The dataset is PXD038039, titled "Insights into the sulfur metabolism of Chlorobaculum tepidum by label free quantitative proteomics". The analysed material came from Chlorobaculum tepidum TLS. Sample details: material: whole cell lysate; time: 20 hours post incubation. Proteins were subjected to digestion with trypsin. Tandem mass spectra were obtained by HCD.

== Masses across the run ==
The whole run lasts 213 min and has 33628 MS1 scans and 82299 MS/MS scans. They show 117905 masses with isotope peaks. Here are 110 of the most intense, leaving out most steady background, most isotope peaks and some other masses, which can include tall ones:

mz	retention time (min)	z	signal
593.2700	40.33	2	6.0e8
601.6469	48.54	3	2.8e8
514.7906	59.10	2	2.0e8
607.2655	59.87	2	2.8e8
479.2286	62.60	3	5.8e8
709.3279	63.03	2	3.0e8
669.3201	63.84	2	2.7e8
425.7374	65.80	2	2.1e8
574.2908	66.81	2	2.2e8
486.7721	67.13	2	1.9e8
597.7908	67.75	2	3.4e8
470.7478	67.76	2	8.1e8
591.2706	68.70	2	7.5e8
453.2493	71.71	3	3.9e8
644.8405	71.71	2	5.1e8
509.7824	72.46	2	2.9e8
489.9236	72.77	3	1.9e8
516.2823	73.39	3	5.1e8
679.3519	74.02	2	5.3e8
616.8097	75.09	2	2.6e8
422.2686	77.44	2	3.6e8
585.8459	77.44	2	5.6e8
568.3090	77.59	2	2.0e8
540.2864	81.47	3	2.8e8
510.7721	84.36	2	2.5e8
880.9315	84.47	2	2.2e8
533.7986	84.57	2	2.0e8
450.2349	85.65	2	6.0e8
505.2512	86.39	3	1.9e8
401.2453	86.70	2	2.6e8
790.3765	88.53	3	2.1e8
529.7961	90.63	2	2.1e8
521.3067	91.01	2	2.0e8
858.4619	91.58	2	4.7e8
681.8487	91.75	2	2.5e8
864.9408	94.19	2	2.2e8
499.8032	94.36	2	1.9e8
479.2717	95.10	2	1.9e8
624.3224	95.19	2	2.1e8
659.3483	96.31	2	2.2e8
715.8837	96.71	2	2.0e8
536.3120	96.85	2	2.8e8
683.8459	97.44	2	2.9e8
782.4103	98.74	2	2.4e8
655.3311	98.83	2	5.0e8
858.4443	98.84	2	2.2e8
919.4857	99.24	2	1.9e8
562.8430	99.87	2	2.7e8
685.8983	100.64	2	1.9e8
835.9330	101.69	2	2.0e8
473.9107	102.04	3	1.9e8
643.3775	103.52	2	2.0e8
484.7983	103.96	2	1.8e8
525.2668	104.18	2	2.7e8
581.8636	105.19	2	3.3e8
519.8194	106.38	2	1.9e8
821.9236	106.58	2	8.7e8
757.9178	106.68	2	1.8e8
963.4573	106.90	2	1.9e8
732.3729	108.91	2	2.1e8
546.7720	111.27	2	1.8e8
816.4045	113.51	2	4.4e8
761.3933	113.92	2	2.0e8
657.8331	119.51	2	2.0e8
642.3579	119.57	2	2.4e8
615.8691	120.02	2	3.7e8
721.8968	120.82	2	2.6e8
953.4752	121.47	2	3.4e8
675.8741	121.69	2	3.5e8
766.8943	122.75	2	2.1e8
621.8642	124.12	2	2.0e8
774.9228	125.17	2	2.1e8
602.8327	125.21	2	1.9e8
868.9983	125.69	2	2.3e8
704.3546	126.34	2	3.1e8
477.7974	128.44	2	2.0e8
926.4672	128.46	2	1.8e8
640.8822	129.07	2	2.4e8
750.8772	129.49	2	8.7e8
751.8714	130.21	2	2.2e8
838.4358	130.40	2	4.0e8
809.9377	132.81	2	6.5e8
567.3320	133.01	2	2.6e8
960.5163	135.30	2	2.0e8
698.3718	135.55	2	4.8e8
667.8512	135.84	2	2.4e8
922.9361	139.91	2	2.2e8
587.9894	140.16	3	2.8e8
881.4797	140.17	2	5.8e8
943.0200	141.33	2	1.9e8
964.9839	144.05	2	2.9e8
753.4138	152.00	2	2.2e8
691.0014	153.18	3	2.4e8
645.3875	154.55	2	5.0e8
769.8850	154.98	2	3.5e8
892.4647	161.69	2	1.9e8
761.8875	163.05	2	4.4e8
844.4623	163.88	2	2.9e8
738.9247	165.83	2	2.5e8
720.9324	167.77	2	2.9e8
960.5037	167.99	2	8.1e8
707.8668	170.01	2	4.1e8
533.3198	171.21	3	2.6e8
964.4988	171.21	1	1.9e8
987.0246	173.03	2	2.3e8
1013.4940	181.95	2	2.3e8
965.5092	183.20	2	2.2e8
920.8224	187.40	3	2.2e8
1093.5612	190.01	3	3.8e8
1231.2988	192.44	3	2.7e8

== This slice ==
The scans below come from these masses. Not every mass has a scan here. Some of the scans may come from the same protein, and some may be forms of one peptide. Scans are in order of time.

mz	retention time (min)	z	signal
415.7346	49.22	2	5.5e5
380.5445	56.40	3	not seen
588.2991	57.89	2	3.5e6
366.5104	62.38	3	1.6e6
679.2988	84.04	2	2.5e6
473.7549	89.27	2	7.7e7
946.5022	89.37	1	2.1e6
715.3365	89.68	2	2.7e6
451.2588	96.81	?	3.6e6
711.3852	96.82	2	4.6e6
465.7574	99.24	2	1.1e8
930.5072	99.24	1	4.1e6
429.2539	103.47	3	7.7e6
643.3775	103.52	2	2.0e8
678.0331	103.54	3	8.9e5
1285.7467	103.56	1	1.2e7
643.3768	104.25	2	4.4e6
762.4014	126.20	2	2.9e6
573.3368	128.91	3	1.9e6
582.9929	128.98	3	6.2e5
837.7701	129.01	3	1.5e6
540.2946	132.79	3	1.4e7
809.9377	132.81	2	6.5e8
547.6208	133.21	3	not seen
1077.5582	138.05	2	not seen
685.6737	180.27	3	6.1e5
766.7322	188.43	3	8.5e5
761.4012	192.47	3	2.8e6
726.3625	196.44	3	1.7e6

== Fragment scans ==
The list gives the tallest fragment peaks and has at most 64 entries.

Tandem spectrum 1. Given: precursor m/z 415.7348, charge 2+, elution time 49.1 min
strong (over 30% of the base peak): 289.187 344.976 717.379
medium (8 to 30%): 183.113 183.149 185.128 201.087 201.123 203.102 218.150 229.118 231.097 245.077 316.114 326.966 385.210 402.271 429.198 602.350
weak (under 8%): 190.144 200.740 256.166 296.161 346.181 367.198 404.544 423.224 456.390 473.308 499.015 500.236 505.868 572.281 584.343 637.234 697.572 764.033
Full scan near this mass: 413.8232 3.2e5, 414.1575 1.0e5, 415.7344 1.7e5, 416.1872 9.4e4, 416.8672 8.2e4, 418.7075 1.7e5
Suggested sequence: LDEAIAAK (99%)
From: Sulfur oxidation protein SoxY (soxY, Q8KDM9)
Explained peaks: 218.150 y2, 289.187 y3, 402.271 y4, 473.308 y5, 602.350 y6, 717.379 y7, 229.118 b2, 429.198 b4, 584.343 y6-18, 201.123 a2, 256.166 int. AIA, 316.114 int. DEA, 385.210 int. EAIA

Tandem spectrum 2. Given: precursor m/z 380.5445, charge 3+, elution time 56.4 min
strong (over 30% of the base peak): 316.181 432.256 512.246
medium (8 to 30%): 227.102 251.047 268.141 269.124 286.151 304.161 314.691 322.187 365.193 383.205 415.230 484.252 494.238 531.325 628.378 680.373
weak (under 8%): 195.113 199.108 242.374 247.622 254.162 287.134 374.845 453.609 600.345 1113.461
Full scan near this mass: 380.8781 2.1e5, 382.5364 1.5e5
Suggested sequence: ERPEPVKER (99%)
From: DNA polymerase III subunit gamma/tau (dnaZX, Q8KCT6)
Explained peaks: 304.161 y2, 432.256 y3, 531.325 y4, 628.378 y5, 314.691 y5^2, 286.151 b2, 383.205 b3, 512.246 b4, 287.134 y2-17, 415.230 y3-17, 268.141 b2-18, 269.124 b2-17, 365.193 b3-18, 494.238 b4-18, 247.622 b4-18^2, 484.252 a4, 199.108 int. PE-28, 227.102 int. PE, 254.162 int. RP

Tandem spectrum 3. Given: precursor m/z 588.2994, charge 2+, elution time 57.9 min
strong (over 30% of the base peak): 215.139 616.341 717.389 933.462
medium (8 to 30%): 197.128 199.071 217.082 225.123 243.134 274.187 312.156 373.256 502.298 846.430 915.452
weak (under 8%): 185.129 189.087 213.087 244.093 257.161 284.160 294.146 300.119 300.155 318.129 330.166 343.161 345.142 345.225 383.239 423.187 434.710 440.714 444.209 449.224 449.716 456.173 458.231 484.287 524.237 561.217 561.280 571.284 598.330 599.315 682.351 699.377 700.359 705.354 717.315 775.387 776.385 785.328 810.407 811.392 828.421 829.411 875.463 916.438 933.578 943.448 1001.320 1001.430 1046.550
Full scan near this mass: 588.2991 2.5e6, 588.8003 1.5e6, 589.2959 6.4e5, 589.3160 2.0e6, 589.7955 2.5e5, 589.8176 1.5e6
Suggested sequence: ELSETNEVVR (99%)
From: DNA polymerase III subunit gamma/tau (dnaZX, Q8KCT6)
Explained peaks: 274.187 y2, 373.256 y3, 502.298 y4, 616.341 y5, 717.389 y6, 846.430 y7, 933.462 y8, 1046.550 y9, 243.134 b2, 330.166 b3, 257.161 y2-17, 484.287 y4-18, 598.330 y5-18, 599.315 y5-17, 699.377 y6-18, 700.359 y6-17, 828.421 y7-18, 829.411 y7-17, 915.452 y8-18, 916.438 y8-17, 458.231 y8-18^2, 225.123 b2-18, 312.156 b3-18, 785.328 b7-18, 215.139 a2, 189.087 int. SE-28, 199.071 int. SE-18, 217.082 int. SE, 244.093 int. NE, 300.119 int. SET-18, 318.129 int. SET, 343.161 int. NEV, 345.142 int. ETN, 444.209 int. TNEV

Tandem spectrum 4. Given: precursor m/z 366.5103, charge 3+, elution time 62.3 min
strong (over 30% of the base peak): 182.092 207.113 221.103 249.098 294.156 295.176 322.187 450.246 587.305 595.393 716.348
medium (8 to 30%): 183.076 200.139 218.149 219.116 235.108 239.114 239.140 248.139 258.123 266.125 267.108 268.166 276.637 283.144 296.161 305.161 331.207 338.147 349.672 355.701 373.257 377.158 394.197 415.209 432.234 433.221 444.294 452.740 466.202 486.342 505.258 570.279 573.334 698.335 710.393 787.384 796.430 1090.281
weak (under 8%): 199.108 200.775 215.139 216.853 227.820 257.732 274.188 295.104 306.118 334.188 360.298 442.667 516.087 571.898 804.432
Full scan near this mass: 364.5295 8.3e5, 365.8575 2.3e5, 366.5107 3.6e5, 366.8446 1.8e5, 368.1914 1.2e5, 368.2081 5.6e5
Suggested sequence: FYAEHQFR (99%)
From: DNA polymerase III subunit gamma/tau (dnaZX, Q8KCT6)
Explained peaks: 322.187 y2, 450.246 y3, 587.305 y4, 294.156 y4^2, 716.348 y5, 787.384 y6, 394.197 y6^2, 305.161 y2-17, 432.234 y3-18, 433.221 y3-17, 570.279 y4-17, 698.335 y5-18, 349.672 y5-18^2, 283.144 a2, 338.147 int. AEH, 466.202 int. AEHQ

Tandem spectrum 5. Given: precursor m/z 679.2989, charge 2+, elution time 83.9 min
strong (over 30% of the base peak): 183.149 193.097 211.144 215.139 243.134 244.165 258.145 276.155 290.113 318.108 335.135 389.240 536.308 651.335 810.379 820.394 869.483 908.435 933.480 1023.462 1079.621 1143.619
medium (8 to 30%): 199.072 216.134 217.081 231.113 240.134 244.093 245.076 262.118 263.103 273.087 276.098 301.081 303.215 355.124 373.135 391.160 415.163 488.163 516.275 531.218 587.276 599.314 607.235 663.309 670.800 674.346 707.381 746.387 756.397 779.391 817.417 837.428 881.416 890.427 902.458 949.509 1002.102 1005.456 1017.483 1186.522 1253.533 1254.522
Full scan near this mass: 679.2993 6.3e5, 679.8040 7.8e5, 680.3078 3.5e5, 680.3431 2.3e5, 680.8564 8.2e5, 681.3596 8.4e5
Suggested sequence: NGYDEQDFLEK (99%)
From: DNA polymerase III subunit gamma/tau (dnaZX, Q8KCT6)
Explained peaks: 276.155 y2, 389.240 y3, 536.308 y4, 651.335 y5, 779.391 y6, 908.435 y7, 1023.462 y8, 1186.522 y9, 335.135 b3, 258.145 y2-18, 890.427 y7-18, 1005.456 y8-18, 318.108 b3-17, 355.124 int. DEQ-18, 373.135 int. DEQ, 391.160 int. QDF, 488.163 int. DEQD
Likely interfering peptide: ESFNAFM(+15.99)TGNPK/2 at m/z 679.81, with 217.081 b2, 244.165 y2, 516.275 y5, 663.309 y6, 810.379 y7, 881.416 y8

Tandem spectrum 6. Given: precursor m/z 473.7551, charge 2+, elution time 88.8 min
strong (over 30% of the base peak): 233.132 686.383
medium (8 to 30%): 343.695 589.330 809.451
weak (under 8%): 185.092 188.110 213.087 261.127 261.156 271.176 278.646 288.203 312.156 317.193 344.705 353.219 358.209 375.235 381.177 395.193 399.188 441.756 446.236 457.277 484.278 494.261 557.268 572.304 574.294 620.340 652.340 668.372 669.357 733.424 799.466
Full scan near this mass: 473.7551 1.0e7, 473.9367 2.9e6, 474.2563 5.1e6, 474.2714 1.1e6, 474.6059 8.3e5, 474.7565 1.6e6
Suggested sequence: M(+15.99)IPDVSLR (99%)
From: Sulfur oxidation protein SoxY (soxY, Q8KDM9)
Explained peaks: 288.203 y2, 375.235 y3, 589.330 y5, 686.383 y6, 343.695 y6^2, 799.466 y7, 261.127 b2, 271.176 y2-17, 358.209 y3-17, 457.277 y4-17, 572.304 y5-17, 668.372 y6-18, 669.357 y6-17, 233.132 a2, 441.756 precursor-64^2, 185.092 int. PD-28, 213.087 int. PD, 312.156 int. PDV, 399.188 int. PDVS
Likely interfering peptide: KKTDFILQEAAR/3 at m/z 473.94, with 317.193 y3, 446.236 y4, 574.294 y5, 620.340 b5, 733.424 b6

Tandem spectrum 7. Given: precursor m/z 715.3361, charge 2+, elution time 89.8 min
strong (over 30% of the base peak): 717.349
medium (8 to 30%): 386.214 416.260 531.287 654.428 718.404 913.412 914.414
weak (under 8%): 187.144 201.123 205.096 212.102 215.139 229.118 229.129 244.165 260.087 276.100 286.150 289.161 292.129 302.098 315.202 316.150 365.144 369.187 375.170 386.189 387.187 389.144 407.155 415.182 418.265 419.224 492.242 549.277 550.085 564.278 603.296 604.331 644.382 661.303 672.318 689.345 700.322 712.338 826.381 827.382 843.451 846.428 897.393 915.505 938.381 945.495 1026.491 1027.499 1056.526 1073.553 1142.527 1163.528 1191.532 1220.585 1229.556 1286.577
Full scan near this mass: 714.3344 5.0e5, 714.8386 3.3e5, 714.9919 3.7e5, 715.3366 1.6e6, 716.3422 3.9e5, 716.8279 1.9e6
Suggested sequence: unidentified

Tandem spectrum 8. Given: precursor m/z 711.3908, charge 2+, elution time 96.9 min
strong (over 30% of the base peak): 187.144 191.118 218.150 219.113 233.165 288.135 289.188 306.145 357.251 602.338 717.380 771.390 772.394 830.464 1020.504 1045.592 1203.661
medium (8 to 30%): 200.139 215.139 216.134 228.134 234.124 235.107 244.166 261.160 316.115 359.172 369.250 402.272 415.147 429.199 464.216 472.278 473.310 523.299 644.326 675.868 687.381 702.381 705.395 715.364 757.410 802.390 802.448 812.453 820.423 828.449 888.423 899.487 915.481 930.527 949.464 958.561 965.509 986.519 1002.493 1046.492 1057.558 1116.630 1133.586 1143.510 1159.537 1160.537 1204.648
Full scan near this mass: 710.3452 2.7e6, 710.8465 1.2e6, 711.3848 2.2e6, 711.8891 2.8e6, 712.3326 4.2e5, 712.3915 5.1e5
Against scan 1, this peptide measures about 591.31 Da heavier. Recurring here: that scan's y2, y3, y4, y5 and y7. Shifted by that mass: scan 1's b2 to 820.423 (b8 here), b4 to 1020.504 (b10 here).
Suggested sequence: AFSASKLDEAIAAK (90%)
From: Sulfur oxidation protein SoxY (soxY, Q8KDM9)
Explained peaks: 218.150 y2, 289.188 y3, 402.272 y4, 473.310 y5, 717.380 y7, 830.464 y8, 958.561 y9, 1045.592 y10, 523.299 y10^2, 1116.630 y11, 1203.661 y12, 602.338 y12^2, 675.868 y13^2, 219.113 b2, 306.145 b3, 464.216 b5, 705.395 b7, 820.423 b8, 949.464 b9, 1020.504 b10, 1133.586 b11, 200.139 y2-18, 812.453 y8-18, 288.135 b3-18, 359.172 b4-18, 687.381 b7-18, 1002.493 b10-18, 191.118 a2, 702.381 precursor-18^2, 216.134 int. SK, 235.107 int. FS, 316.115 int. DEA, 429.199 int. LDEA

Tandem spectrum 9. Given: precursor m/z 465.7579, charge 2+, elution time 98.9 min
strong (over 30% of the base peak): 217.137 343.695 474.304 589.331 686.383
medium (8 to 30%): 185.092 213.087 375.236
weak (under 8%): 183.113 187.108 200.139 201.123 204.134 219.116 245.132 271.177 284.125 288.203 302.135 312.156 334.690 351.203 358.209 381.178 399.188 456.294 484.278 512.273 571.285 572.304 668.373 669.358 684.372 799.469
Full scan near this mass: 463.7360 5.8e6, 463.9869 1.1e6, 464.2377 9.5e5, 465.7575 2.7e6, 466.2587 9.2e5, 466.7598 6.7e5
Relative to scan 6, the neutral mass is about 15.99 Da lighter. The peaks in common include that scan's y2, y3, y5, y6, y6^2 and y7. Shifted by that mass: that scan's b2 to 245.132.
Suggested sequence: MIPDVSLR (99%)
From: Sulfur oxidation protein SoxY (soxY, Q8KDM9)
Explained peaks: 288.203 y2, 375.236 y3, 474.304 y4, 589.331 y5, 686.383 y6, 343.695 y6^2, 799.469 y7, 245.132 b2, 271.177 y2-17, 358.209 y3-17, 456.294 y4-18, 572.304 y5-17, 668.373 y6-18, 669.358 y6-17, 334.690 y6-18^2, 217.137 a2, 183.113 int. SL-18, 185.092 int. PD-28, 187.108 int. VS, 201.123 int. SL, 213.087 int. PD, 284.125 int. DVS-18, 302.135 int. DVS, 312.156 int. PDV, 399.188 int. PDVS, 512.273 int. PDVSL

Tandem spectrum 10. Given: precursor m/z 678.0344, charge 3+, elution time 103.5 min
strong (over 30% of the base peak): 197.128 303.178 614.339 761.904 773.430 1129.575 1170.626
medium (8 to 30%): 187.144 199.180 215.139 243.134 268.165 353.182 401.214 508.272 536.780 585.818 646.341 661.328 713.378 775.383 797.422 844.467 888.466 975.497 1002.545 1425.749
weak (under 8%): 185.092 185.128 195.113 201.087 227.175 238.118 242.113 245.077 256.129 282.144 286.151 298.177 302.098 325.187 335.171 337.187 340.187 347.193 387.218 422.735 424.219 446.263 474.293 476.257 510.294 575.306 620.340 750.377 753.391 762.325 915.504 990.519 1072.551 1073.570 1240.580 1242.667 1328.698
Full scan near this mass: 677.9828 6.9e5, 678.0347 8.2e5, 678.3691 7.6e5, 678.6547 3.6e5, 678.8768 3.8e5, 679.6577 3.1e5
Suggested sequence: LEPVAPPSAPASAAPFKPER (99%)
From: DNA polymerase III subunit gamma/tau (dnaZX, Q8KCT6)
Explained peaks: 401.214 y3, 773.430 y6, 387.218 y6^2, 844.467 y7, 422.735 y7^2, 915.504 y8, 1002.545 y9, 1073.570 y10, 1170.626 y11, 585.818 y11^2, 1328.698 y13, 1425.749 y14, 713.378 y14^2, 761.904 y15^2, 797.422 y16^2, 243.134 b2, 340.187 b3, 510.294 b5, 286.151 y2-18, 753.391 y15-17^2, 215.139 a2, 185.092 int. PS, 195.113 int. PP, 197.128 int. PV, 238.118 int. PSA-18, 256.129 int. PSA, 268.165 int. PVA, 282.144 int. PPS, 353.182 int. APPS, 424.219 int. PSAPA
Likely interfering peptide: IIGPSIEAEVAEK/2 at m/z 678.37, with 227.175 b2, 347.193 y3, 446.263 y4, 575.306 y5, 646.341 y6, 775.383 y7, 888.466 y8, 975.497 y9, 1072.551 y10, 1129.575 y11

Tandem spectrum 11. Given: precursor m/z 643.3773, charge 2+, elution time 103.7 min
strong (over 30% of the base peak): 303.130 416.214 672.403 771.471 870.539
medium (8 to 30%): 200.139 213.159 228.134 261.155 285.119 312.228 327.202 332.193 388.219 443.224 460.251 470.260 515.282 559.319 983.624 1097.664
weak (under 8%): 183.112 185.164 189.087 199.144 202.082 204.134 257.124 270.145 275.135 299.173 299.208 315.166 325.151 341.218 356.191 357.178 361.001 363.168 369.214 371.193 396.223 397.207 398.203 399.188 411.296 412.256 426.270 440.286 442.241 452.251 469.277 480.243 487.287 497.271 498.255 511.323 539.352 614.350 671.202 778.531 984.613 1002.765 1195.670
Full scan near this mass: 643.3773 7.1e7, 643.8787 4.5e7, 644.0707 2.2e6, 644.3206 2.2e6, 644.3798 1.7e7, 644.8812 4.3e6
Suggested sequence: TSNLVVIVQAGGK (99%)
From: Sulfur oxidation protein SoxY (soxY, Q8KDM9)
Explained peaks: 204.134 y2, 261.155 y3, 332.193 y4, 460.251 y5, 559.319 y6, 672.403 y7, 771.471 y8, 870.539 y9, 983.624 y10, 1097.664 y11, 189.087 b2, 303.130 b3, 416.214 b4, 515.282 b5, 614.350 b6, 315.166 y4-17, 443.224 y5-17, 285.119 b3-18, 398.203 b4-18, 399.188 b4-17, 497.271 b5-18, 498.255 b5-17, 275.135 a3, 388.219 a4, 487.287 a5, 185.164 int. LV-28, 199.144 int. VV, 200.139 int. NL-28, 202.082 int. SN, 213.159 int. LV, 228.134 int. NL, 257.124 int. QAG, 299.173 int. VQA, 312.228 int. LVV, 327.202 int. NLV, 341.218 int. IVQ, 356.191 int. VQAG, 411.296 int. VVIV, 412.256 int. IVQA, 426.270 int. NLVV, 440.286 int. VIVQ

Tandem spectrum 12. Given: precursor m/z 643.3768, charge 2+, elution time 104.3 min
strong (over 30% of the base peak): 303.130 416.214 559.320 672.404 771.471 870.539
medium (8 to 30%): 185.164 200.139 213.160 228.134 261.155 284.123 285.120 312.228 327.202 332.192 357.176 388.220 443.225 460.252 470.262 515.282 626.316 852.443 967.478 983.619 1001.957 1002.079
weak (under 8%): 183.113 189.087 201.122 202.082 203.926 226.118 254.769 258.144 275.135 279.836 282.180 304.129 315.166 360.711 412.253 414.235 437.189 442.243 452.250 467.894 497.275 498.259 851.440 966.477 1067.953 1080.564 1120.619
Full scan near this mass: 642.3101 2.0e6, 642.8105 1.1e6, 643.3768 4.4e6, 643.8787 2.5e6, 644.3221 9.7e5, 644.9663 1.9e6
The same precursor as scan 11. The peaks in common include that scan's y3, y4, y5, y6, y7, y8, y9 and y10.
Suggested sequence: TSNLVVIVQAGGK (99%)
From: Sulfur oxidation protein SoxY (soxY, Q8KDM9)
Explained peaks: 261.155 y3, 332.192 y4, 460.252 y5, 559.320 y6, 672.404 y7, 771.471 y8, 870.539 y9, 983.619 y10, 189.087 b2, 303.130 b3, 416.214 b4, 515.282 b5, 315.166 y4-17, 443.225 y5-17, 285.120 b3-18, 497.275 b5-18, 498.259 b5-17, 275.135 a3, 388.220 a4, 185.164 int. LV-28, 200.139 int. NL-28, 202.082 int. SN, 213.160 int. LV, 228.134 int. NL, 312.228 int. LVV, 327.202 int. NLV, 412.253 int. IVQA, 414.235 int. SNLV

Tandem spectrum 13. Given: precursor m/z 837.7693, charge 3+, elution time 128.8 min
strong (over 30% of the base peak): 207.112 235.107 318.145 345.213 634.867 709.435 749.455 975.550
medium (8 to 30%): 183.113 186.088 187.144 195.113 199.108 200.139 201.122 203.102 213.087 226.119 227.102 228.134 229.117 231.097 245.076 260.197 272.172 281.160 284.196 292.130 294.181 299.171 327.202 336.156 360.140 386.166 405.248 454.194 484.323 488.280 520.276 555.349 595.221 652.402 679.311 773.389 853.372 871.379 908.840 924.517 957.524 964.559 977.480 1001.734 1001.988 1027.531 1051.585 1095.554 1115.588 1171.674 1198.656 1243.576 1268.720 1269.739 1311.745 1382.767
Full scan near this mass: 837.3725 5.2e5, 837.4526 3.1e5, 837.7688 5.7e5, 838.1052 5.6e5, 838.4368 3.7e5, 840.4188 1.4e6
Suggested sequence: TASSPESGTAPSGLPPVPEPPPLPTK (90%)
From: DNA polymerase III subunit gamma/tau (dnaZX, Q8KCT6)
Explained peaks: 345.213 y3, 555.349 y5, 652.402 y6, 749.455 y7, 975.550 y9, 488.280 y9^2, 1171.674 y11, 1268.720 y12, 634.867 y12^2, 1243.576 b14, 327.202 y3-18, 871.379 b10-18, 294.181 int. PPV, 405.248 int. PPPL, 520.276 int. PPVPE

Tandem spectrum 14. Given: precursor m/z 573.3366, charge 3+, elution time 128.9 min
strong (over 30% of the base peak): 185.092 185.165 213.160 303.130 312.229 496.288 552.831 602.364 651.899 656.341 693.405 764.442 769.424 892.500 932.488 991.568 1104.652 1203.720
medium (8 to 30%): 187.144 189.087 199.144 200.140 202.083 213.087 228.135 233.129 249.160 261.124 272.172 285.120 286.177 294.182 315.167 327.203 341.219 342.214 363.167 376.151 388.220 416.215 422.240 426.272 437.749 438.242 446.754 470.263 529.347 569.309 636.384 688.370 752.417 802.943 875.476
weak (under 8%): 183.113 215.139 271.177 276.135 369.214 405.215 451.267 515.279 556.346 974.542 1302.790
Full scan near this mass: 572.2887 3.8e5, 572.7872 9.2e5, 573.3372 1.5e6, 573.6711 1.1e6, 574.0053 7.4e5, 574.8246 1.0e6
Relative to scan 11, this peptide measures about 432.25 Da heavier. The peaks in common include that scan's b2, b3, b4 and b5. Shifted by that mass: scan 11's y2 to 636.384 (y5 here), y3 to 693.405 (y6 here), y4 to 764.442 (y7 here), y5 to 892.500 (y8 here), y6 to 991.568 (y9 here).
Suggested sequence: TSNLVVIVQAGGKLYR (99%)
From: Sulfur oxidation protein SoxY (soxY, Q8KDM9)
Explained peaks: 451.267 y3, 636.384 y5, 693.405 y6, 764.442 y7, 892.500 y8, 446.754 y8^2, 991.568 y9, 496.288 y9^2, 1104.652 y10, 552.831 y10^2, 1203.720 y11, 602.364 y11^2, 1302.790 y12, 651.899 y12^2, 189.087 b2, 303.130 b3, 416.215 b4, 515.279 b5, 875.476 y8-17, 438.242 y8-17^2, 974.542 y9-17, 285.120 b3-18, 388.220 a4, 185.165 int. LV-28, 199.144 int. VV, 200.140 int. NL-28, 202.083 int. SN, 213.160 int. LV, 228.135 int. NL, 312.229 int. LVV, 315.167 int. SNL, 327.203 int. NLV, 341.219 int. IVQ, 426.272 int. NLVV
Likely interfering peptide: DPYLSFQFK/2 at m/z 572.79, with 213.087 b2, 294.182 y2, 376.151 b3, 422.240 y3, 569.309 y4, 656.341 y5, 769.424 y6, 932.488 y7

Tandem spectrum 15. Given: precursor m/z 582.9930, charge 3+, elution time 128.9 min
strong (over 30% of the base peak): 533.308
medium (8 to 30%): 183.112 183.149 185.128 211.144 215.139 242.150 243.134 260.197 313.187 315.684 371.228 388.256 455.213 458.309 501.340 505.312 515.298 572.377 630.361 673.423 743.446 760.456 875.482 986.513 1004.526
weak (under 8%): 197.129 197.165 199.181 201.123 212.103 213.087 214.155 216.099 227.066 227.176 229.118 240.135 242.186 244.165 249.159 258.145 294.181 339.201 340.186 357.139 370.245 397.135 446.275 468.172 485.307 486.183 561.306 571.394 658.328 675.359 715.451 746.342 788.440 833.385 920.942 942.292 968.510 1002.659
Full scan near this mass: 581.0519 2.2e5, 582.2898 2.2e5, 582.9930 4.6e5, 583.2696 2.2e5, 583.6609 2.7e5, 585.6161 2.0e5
Suggested sequence: KFGSLPIEDSTAIQIK (99%)
From: Sulfur oxidation protein SoxY (soxY, Q8KDM9)
Explained peaks: 260.197 y2, 388.256 y3, 501.340 y4, 572.377 y5, 673.423 y6, 760.456 y7, 875.482 y8, 1004.526 y9, 533.308 b5, 630.361 b6, 315.684 b6^2, 743.446 b7, 242.186 y2-18, 370.245 y3-18, 371.228 y3-17, 986.513 y9-18, 515.298 b5-18, 505.312 a5, 715.451 a7, 183.112 int. SL-18, 183.149 int. LP-28, 185.128 int. AI, 201.123 int. SL, 211.144 int. LP, 214.155 int. IQ-28, 215.139 int. IE-28, 240.135 int. GSL-18, 242.150 int. IQ, 243.134 int. IE, 258.145 int. GSL, 313.187 int. AIQ, 340.186 int. PIE, 455.213 int. PIED

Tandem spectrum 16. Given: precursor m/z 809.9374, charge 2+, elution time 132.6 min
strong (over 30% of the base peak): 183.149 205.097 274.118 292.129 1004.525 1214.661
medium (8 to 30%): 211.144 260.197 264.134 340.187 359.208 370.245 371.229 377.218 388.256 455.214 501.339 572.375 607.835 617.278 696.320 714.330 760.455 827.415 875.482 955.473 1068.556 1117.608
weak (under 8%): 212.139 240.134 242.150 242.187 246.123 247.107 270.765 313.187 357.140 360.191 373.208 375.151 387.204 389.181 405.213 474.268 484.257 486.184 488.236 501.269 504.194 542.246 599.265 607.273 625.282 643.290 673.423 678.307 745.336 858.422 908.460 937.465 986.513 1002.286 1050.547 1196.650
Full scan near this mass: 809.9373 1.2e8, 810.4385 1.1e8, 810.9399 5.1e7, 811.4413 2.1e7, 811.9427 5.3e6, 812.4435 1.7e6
Against scan 15, the neutral mass is about 128.10 Da lighter. Shared peaks include scan 15's y2, y3, y4, y5, y6, y7, y8 and y9. Shifted by that mass: scan 15's b5 to 405.213 (b4 here).
Suggested sequence: FGSLPIEDSTAIQIK (99%)
From: Sulfur oxidation protein SoxY (soxY, Q8KDM9)
Explained peaks: 260.197 y2, 388.256 y3, 501.339 y4, 572.375 y5, 673.423 y6, 760.455 y7, 875.482 y8, 1004.525 y9, 1117.608 y10, 1214.661 y11, 607.835 y11^2, 205.097 b2, 292.129 b3, 405.213 b4, 242.187 y2-18, 370.245 y3-18, 371.229 y3-17, 986.513 y9-18, 1196.650 y11-18, 274.118 b3-18, 387.204 b4-18, 484.257 b5-18, 264.134 a3, 377.218 a4, 183.149 int. LP-28, 211.144 int. LP, 242.150 int. IQ, 313.187 int. AIQ, 340.187 int. PIE, 373.208 int. STAI, 375.151 int. DSTA, 455.214 int. PIED, 542.246 int. PIEDS, 643.290 int. PIEDST

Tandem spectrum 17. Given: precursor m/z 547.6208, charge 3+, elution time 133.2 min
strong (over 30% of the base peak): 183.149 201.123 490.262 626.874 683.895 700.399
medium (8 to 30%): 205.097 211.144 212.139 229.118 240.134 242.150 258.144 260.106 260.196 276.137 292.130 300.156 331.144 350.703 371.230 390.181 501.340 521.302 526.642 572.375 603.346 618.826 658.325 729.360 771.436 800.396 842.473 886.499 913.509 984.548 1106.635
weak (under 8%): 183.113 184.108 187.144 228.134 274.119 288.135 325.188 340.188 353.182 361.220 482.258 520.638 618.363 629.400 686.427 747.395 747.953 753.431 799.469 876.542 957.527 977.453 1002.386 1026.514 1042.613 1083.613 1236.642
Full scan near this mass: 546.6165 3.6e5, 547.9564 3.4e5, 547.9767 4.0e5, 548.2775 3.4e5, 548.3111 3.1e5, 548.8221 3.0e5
Suggested sequence: FGSLPIEDSTAIQIK plus a sodium ion in place of a proton (+21.982 Da), site not determined (40%)
From: Sulfur oxidation protein SoxY (soxY, Q8KDM9), if the peptide is right
Explained peaks: 260.196 y2, 501.340 y4, 572.375 y5, 1026.514 y9, 1236.642 y11, 618.826 y11^2, 747.395 y14^2, 205.097 b2, 292.130 b3, 371.230 y3-17, 274.119 b3-18

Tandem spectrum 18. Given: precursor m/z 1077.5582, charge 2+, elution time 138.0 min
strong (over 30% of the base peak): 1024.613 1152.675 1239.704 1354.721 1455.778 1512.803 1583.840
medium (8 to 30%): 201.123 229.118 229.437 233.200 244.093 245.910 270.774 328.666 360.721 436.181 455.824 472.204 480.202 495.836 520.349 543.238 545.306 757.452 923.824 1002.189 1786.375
Suggested sequence: VEENVAGTDSGAPVAVLEQLR (99%)
From: DNA polymerase III subunit gamma/tau (dnaZX, Q8KCT6)
Explained peaks: 545.306 y4, 757.452 y6, 1024.613 y9, 1152.675 y11, 1239.704 y12, 1354.721 y13, 1455.778 y14, 1512.803 y15, 1583.840 y16, 229.118 b2, 472.204 b4, 201.123 a2, 244.093 int. EN

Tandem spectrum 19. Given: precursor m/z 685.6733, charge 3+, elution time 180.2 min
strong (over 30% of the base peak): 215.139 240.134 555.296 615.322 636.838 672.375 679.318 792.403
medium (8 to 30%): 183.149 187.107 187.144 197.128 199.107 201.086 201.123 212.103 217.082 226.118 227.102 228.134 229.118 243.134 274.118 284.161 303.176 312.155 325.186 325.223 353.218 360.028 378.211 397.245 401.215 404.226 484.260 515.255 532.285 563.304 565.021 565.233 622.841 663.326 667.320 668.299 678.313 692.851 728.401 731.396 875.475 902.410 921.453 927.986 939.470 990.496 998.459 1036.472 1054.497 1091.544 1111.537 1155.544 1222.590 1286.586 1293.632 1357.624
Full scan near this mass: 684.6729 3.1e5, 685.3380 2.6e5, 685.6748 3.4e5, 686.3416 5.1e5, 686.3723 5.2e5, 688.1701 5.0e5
Suggested sequence: LTPAAIMAMTDFLM(+15.99)QTQR (99%)
From: DNA polymerase III subunit gamma/tau (dnaZX, Q8KCT6)
Explained peaks: 303.176 y2, 404.226 y3, 532.285 y4, 679.318 y5, 792.403 y6, 939.470 y7, 1054.497 y8, 1155.544 y9, 1286.586 y10, 1357.624 y11, 215.139 b2, 515.255 y4-17, 615.322 y5-64, 728.401 y6-64, 875.475 y7-64, 921.453 y7-18, 990.496 y8-64, 1091.544 y9-64, 1222.590 y10-64, 1293.632 y11-64, 197.128 b2-18, 187.144 a2, 240.134 int. PAA, 353.218 int. PAAI, 484.260 int. PAAIM, 555.296 int. PAAIMA

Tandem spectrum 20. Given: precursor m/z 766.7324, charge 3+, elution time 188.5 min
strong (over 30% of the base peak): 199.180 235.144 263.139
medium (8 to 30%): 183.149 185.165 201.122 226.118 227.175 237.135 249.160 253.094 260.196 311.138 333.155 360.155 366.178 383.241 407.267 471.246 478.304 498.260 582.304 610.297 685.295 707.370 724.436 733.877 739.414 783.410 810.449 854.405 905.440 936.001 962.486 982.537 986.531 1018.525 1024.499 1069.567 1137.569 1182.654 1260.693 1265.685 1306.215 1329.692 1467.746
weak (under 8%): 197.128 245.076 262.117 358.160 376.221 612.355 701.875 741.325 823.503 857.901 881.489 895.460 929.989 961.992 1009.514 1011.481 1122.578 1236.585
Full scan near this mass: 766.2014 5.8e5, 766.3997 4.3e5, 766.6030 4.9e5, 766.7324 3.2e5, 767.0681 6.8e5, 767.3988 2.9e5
Suggested sequence: VYIIDEVHM(+15.99)LSTAAFNAFLK (99%)
From: DNA polymerase III subunit gamma/tau (dnaZX, Q8KCT6)
Explained peaks: 260.196 y2, 407.267 y3, 478.304 y4, 739.414 y6, 810.449 y7, 881.489 y8, 982.537 y9, 1069.567 y10, 1182.654 y11, 1329.692 y12, 733.877 y13^2, 783.410 y14^2, 905.440 y16^2, 961.992 y17^2, 1018.525 y18^2, 263.139 b2, 376.221 b3, 1265.685 y12-64, 701.875 y13-64^2, 929.989 y17-64^2, 986.531 y18-64^2, 1009.514 y18-18^2, 1011.481 b18-17^2, 235.144 a2, 199.180 int. II-28, 201.122 int. LS, 227.175 int. II, 237.135 int. VH, 245.076 int. DE, 262.117 int. FN, 333.155 int. AFN, 358.160 int. IDE, 366.178 int. EVH, 471.246 int. IIDE, 962.486 y17^2 13C

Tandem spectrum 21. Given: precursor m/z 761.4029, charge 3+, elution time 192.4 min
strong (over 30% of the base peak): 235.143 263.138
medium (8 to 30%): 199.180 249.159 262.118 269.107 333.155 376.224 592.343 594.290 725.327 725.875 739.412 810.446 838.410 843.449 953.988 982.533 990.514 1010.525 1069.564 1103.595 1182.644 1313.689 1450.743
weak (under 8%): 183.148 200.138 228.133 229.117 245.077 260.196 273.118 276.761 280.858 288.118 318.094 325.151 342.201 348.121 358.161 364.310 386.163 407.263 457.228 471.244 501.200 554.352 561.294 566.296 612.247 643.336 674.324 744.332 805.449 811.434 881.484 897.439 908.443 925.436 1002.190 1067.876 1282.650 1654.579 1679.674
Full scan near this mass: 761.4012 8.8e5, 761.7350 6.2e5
Against scan 20, this peptide measures about 15.99 Da lighter. The peaks in common include that scan's y2, y3, y6, y7, y8, y9, y10 and y11. Moved by the same mass, divided by the ion's charge: scan 20's y12 to 1313.689, y13^2 to 725.875, y16^2 to 897.439, y17^2 to 953.988, y18^2 to 1010.525.
Suggested sequence: VYIIDEVHMLSTAAFNAFLK (99%)
From: DNA polymerase III subunit gamma/tau (dnaZX, Q8KCT6)
Explained peaks: 260.196 y2, 407.263 y3, 592.343 y5, 739.412 y6, 810.446 y7, 881.484 y8, 982.533 y9, 1069.564 y10, 1182.644 y11, 1313.689 y12, 1450.743 y13, 725.875 y13^2, 897.439 y16^2, 953.988 y17^2, 1010.525 y18^2, 263.138 b2, 376.224 b3, 1282.650 b11-18, 235.143 a2, 229.117 int. ID, 245.077 int. DE, 262.118 int. FN, 269.107 int. HM, 333.155 int. AFN, 342.201 int. IID, 358.161 int. IDE, 457.228 int. IDEV, 471.244 int. IIDE

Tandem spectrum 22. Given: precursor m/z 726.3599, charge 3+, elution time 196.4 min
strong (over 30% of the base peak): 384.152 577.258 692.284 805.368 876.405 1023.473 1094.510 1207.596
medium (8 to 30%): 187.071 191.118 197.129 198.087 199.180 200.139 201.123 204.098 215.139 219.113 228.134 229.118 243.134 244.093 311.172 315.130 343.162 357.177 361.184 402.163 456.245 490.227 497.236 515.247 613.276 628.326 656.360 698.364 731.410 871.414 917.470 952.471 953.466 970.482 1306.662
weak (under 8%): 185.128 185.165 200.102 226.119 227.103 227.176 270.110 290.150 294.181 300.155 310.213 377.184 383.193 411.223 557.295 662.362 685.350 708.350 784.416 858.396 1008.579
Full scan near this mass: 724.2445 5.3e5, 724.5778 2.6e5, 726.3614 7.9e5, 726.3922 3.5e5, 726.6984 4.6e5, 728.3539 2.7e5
Suggested sequence: DAQSILDQVIAFAIDSEGER (99%)
From: DNA polymerase III subunit gamma/tau (dnaZX, Q8KCT6)
Explained peaks: 361.184 y3, 490.227 y4, 577.258 y5, 692.284 y6, 805.368 y7, 876.405 y8, 1023.473 y9, 1094.510 y10, 1207.596 y11, 1306.662 y12, 187.071 b2, 315.130 b3, 402.163 b4, 515.247 b5, 628.326 b6, 871.414 b8, 970.482 b9, 858.396 y8-18, 384.152 b4-18, 497.236 b5-18, 952.471 b9-18, 953.466 b9-17, 185.128 int. IA, 191.118 int. AF-28, 199.180 int. IL-28, 200.102 int. AQ, 200.139 int. QV-28, 201.123 int. SI, 219.113 int. AF, 227.176 int. IL, 228.134 int. QV, 229.118 int. LD, 244.093 int. DQ, 290.150 int. AFA, 300.155 int. AID, 343.162 int. DQV, 357.177 int. LDQ, 456.245 int. LDQV

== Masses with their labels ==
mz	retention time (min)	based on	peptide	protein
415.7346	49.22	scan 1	LDEAIAAK	soxY
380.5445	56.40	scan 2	ERPEPVKER	dnaZX
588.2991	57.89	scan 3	ELSETNEVVR	dnaZX
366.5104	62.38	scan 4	FYAEHQFR	dnaZX
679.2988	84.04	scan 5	NGYDEQDFLEK	dnaZX
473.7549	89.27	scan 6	M(+15.99)IPDVSLR	soxY
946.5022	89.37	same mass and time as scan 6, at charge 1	M(+15.99)IPDVSLR	soxY
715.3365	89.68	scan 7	unassigned	-
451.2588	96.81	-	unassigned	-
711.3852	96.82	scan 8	AFSASKLDEAIAAK	soxY
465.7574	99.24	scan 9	MIPDVSLR	soxY
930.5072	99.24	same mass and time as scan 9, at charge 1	MIPDVSLR	soxY
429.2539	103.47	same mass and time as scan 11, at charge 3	TSNLVVIVQAGGK	soxY
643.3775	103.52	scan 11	TSNLVVIVQAGGK	soxY
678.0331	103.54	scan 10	LEPVAPPSAPASAAPFKPER	dnaZX
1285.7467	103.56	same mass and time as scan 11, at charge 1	TSNLVVIVQAGGK	soxY
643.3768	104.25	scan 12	TSNLVVIVQAGGK	soxY
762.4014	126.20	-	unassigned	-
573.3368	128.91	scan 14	TSNLVVIVQAGGKLYR	soxY
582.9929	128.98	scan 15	KFGSLPIEDSTAIQIK	soxY
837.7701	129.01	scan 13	TASSPESGTAPSGLPPVPEPPPLPTK	dnaZX
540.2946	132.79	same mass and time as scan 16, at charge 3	FGSLPIEDSTAIQIK	soxY
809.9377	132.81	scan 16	FGSLPIEDSTAIQIK	soxY
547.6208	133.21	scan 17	FGSLPIEDSTAIQIK with a sodium ion in place of a proton (+21.982 Da); the site is not settled (only a guess)	soxY, if the peptide is right
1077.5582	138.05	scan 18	VEENVAGTDSGAPVAVLEQLR	dnaZX
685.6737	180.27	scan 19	LTPAAIMAMTDFLM(+15.99)QTQR	dnaZX
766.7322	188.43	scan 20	VYIIDEVHM(+15.99)LSTAAFNAFLK	dnaZX
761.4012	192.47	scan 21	VYIIDEVHMLSTAAFNAFLK	dnaZX
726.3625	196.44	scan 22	DAQSILDQVIAFAIDSEGER	dnaZX

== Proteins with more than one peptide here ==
- Scans 1, 6, 8, 9, 11, 12, 14, 15 and 16: 7 peptides of Sulfur oxidation protein SoxY (soxY, Q8KDM9). These scans cover residues 37-65, 111-118 and 124-139 of its 153 residues. Scan 17 may belong here too.
- Scans 2, 3, 4, 5, 10, 13, 18, 19, 20, 21 and 22: 10 peptides of DNA polymerase III subunit gamma/tau (dnaZX, Q8KCT6). These scans cover residues 130-149, 224-243, 287-297, 318-326, 334-351, 355-362, 391-410, 417-442, 486-506 and 599-608 of its 620 residues.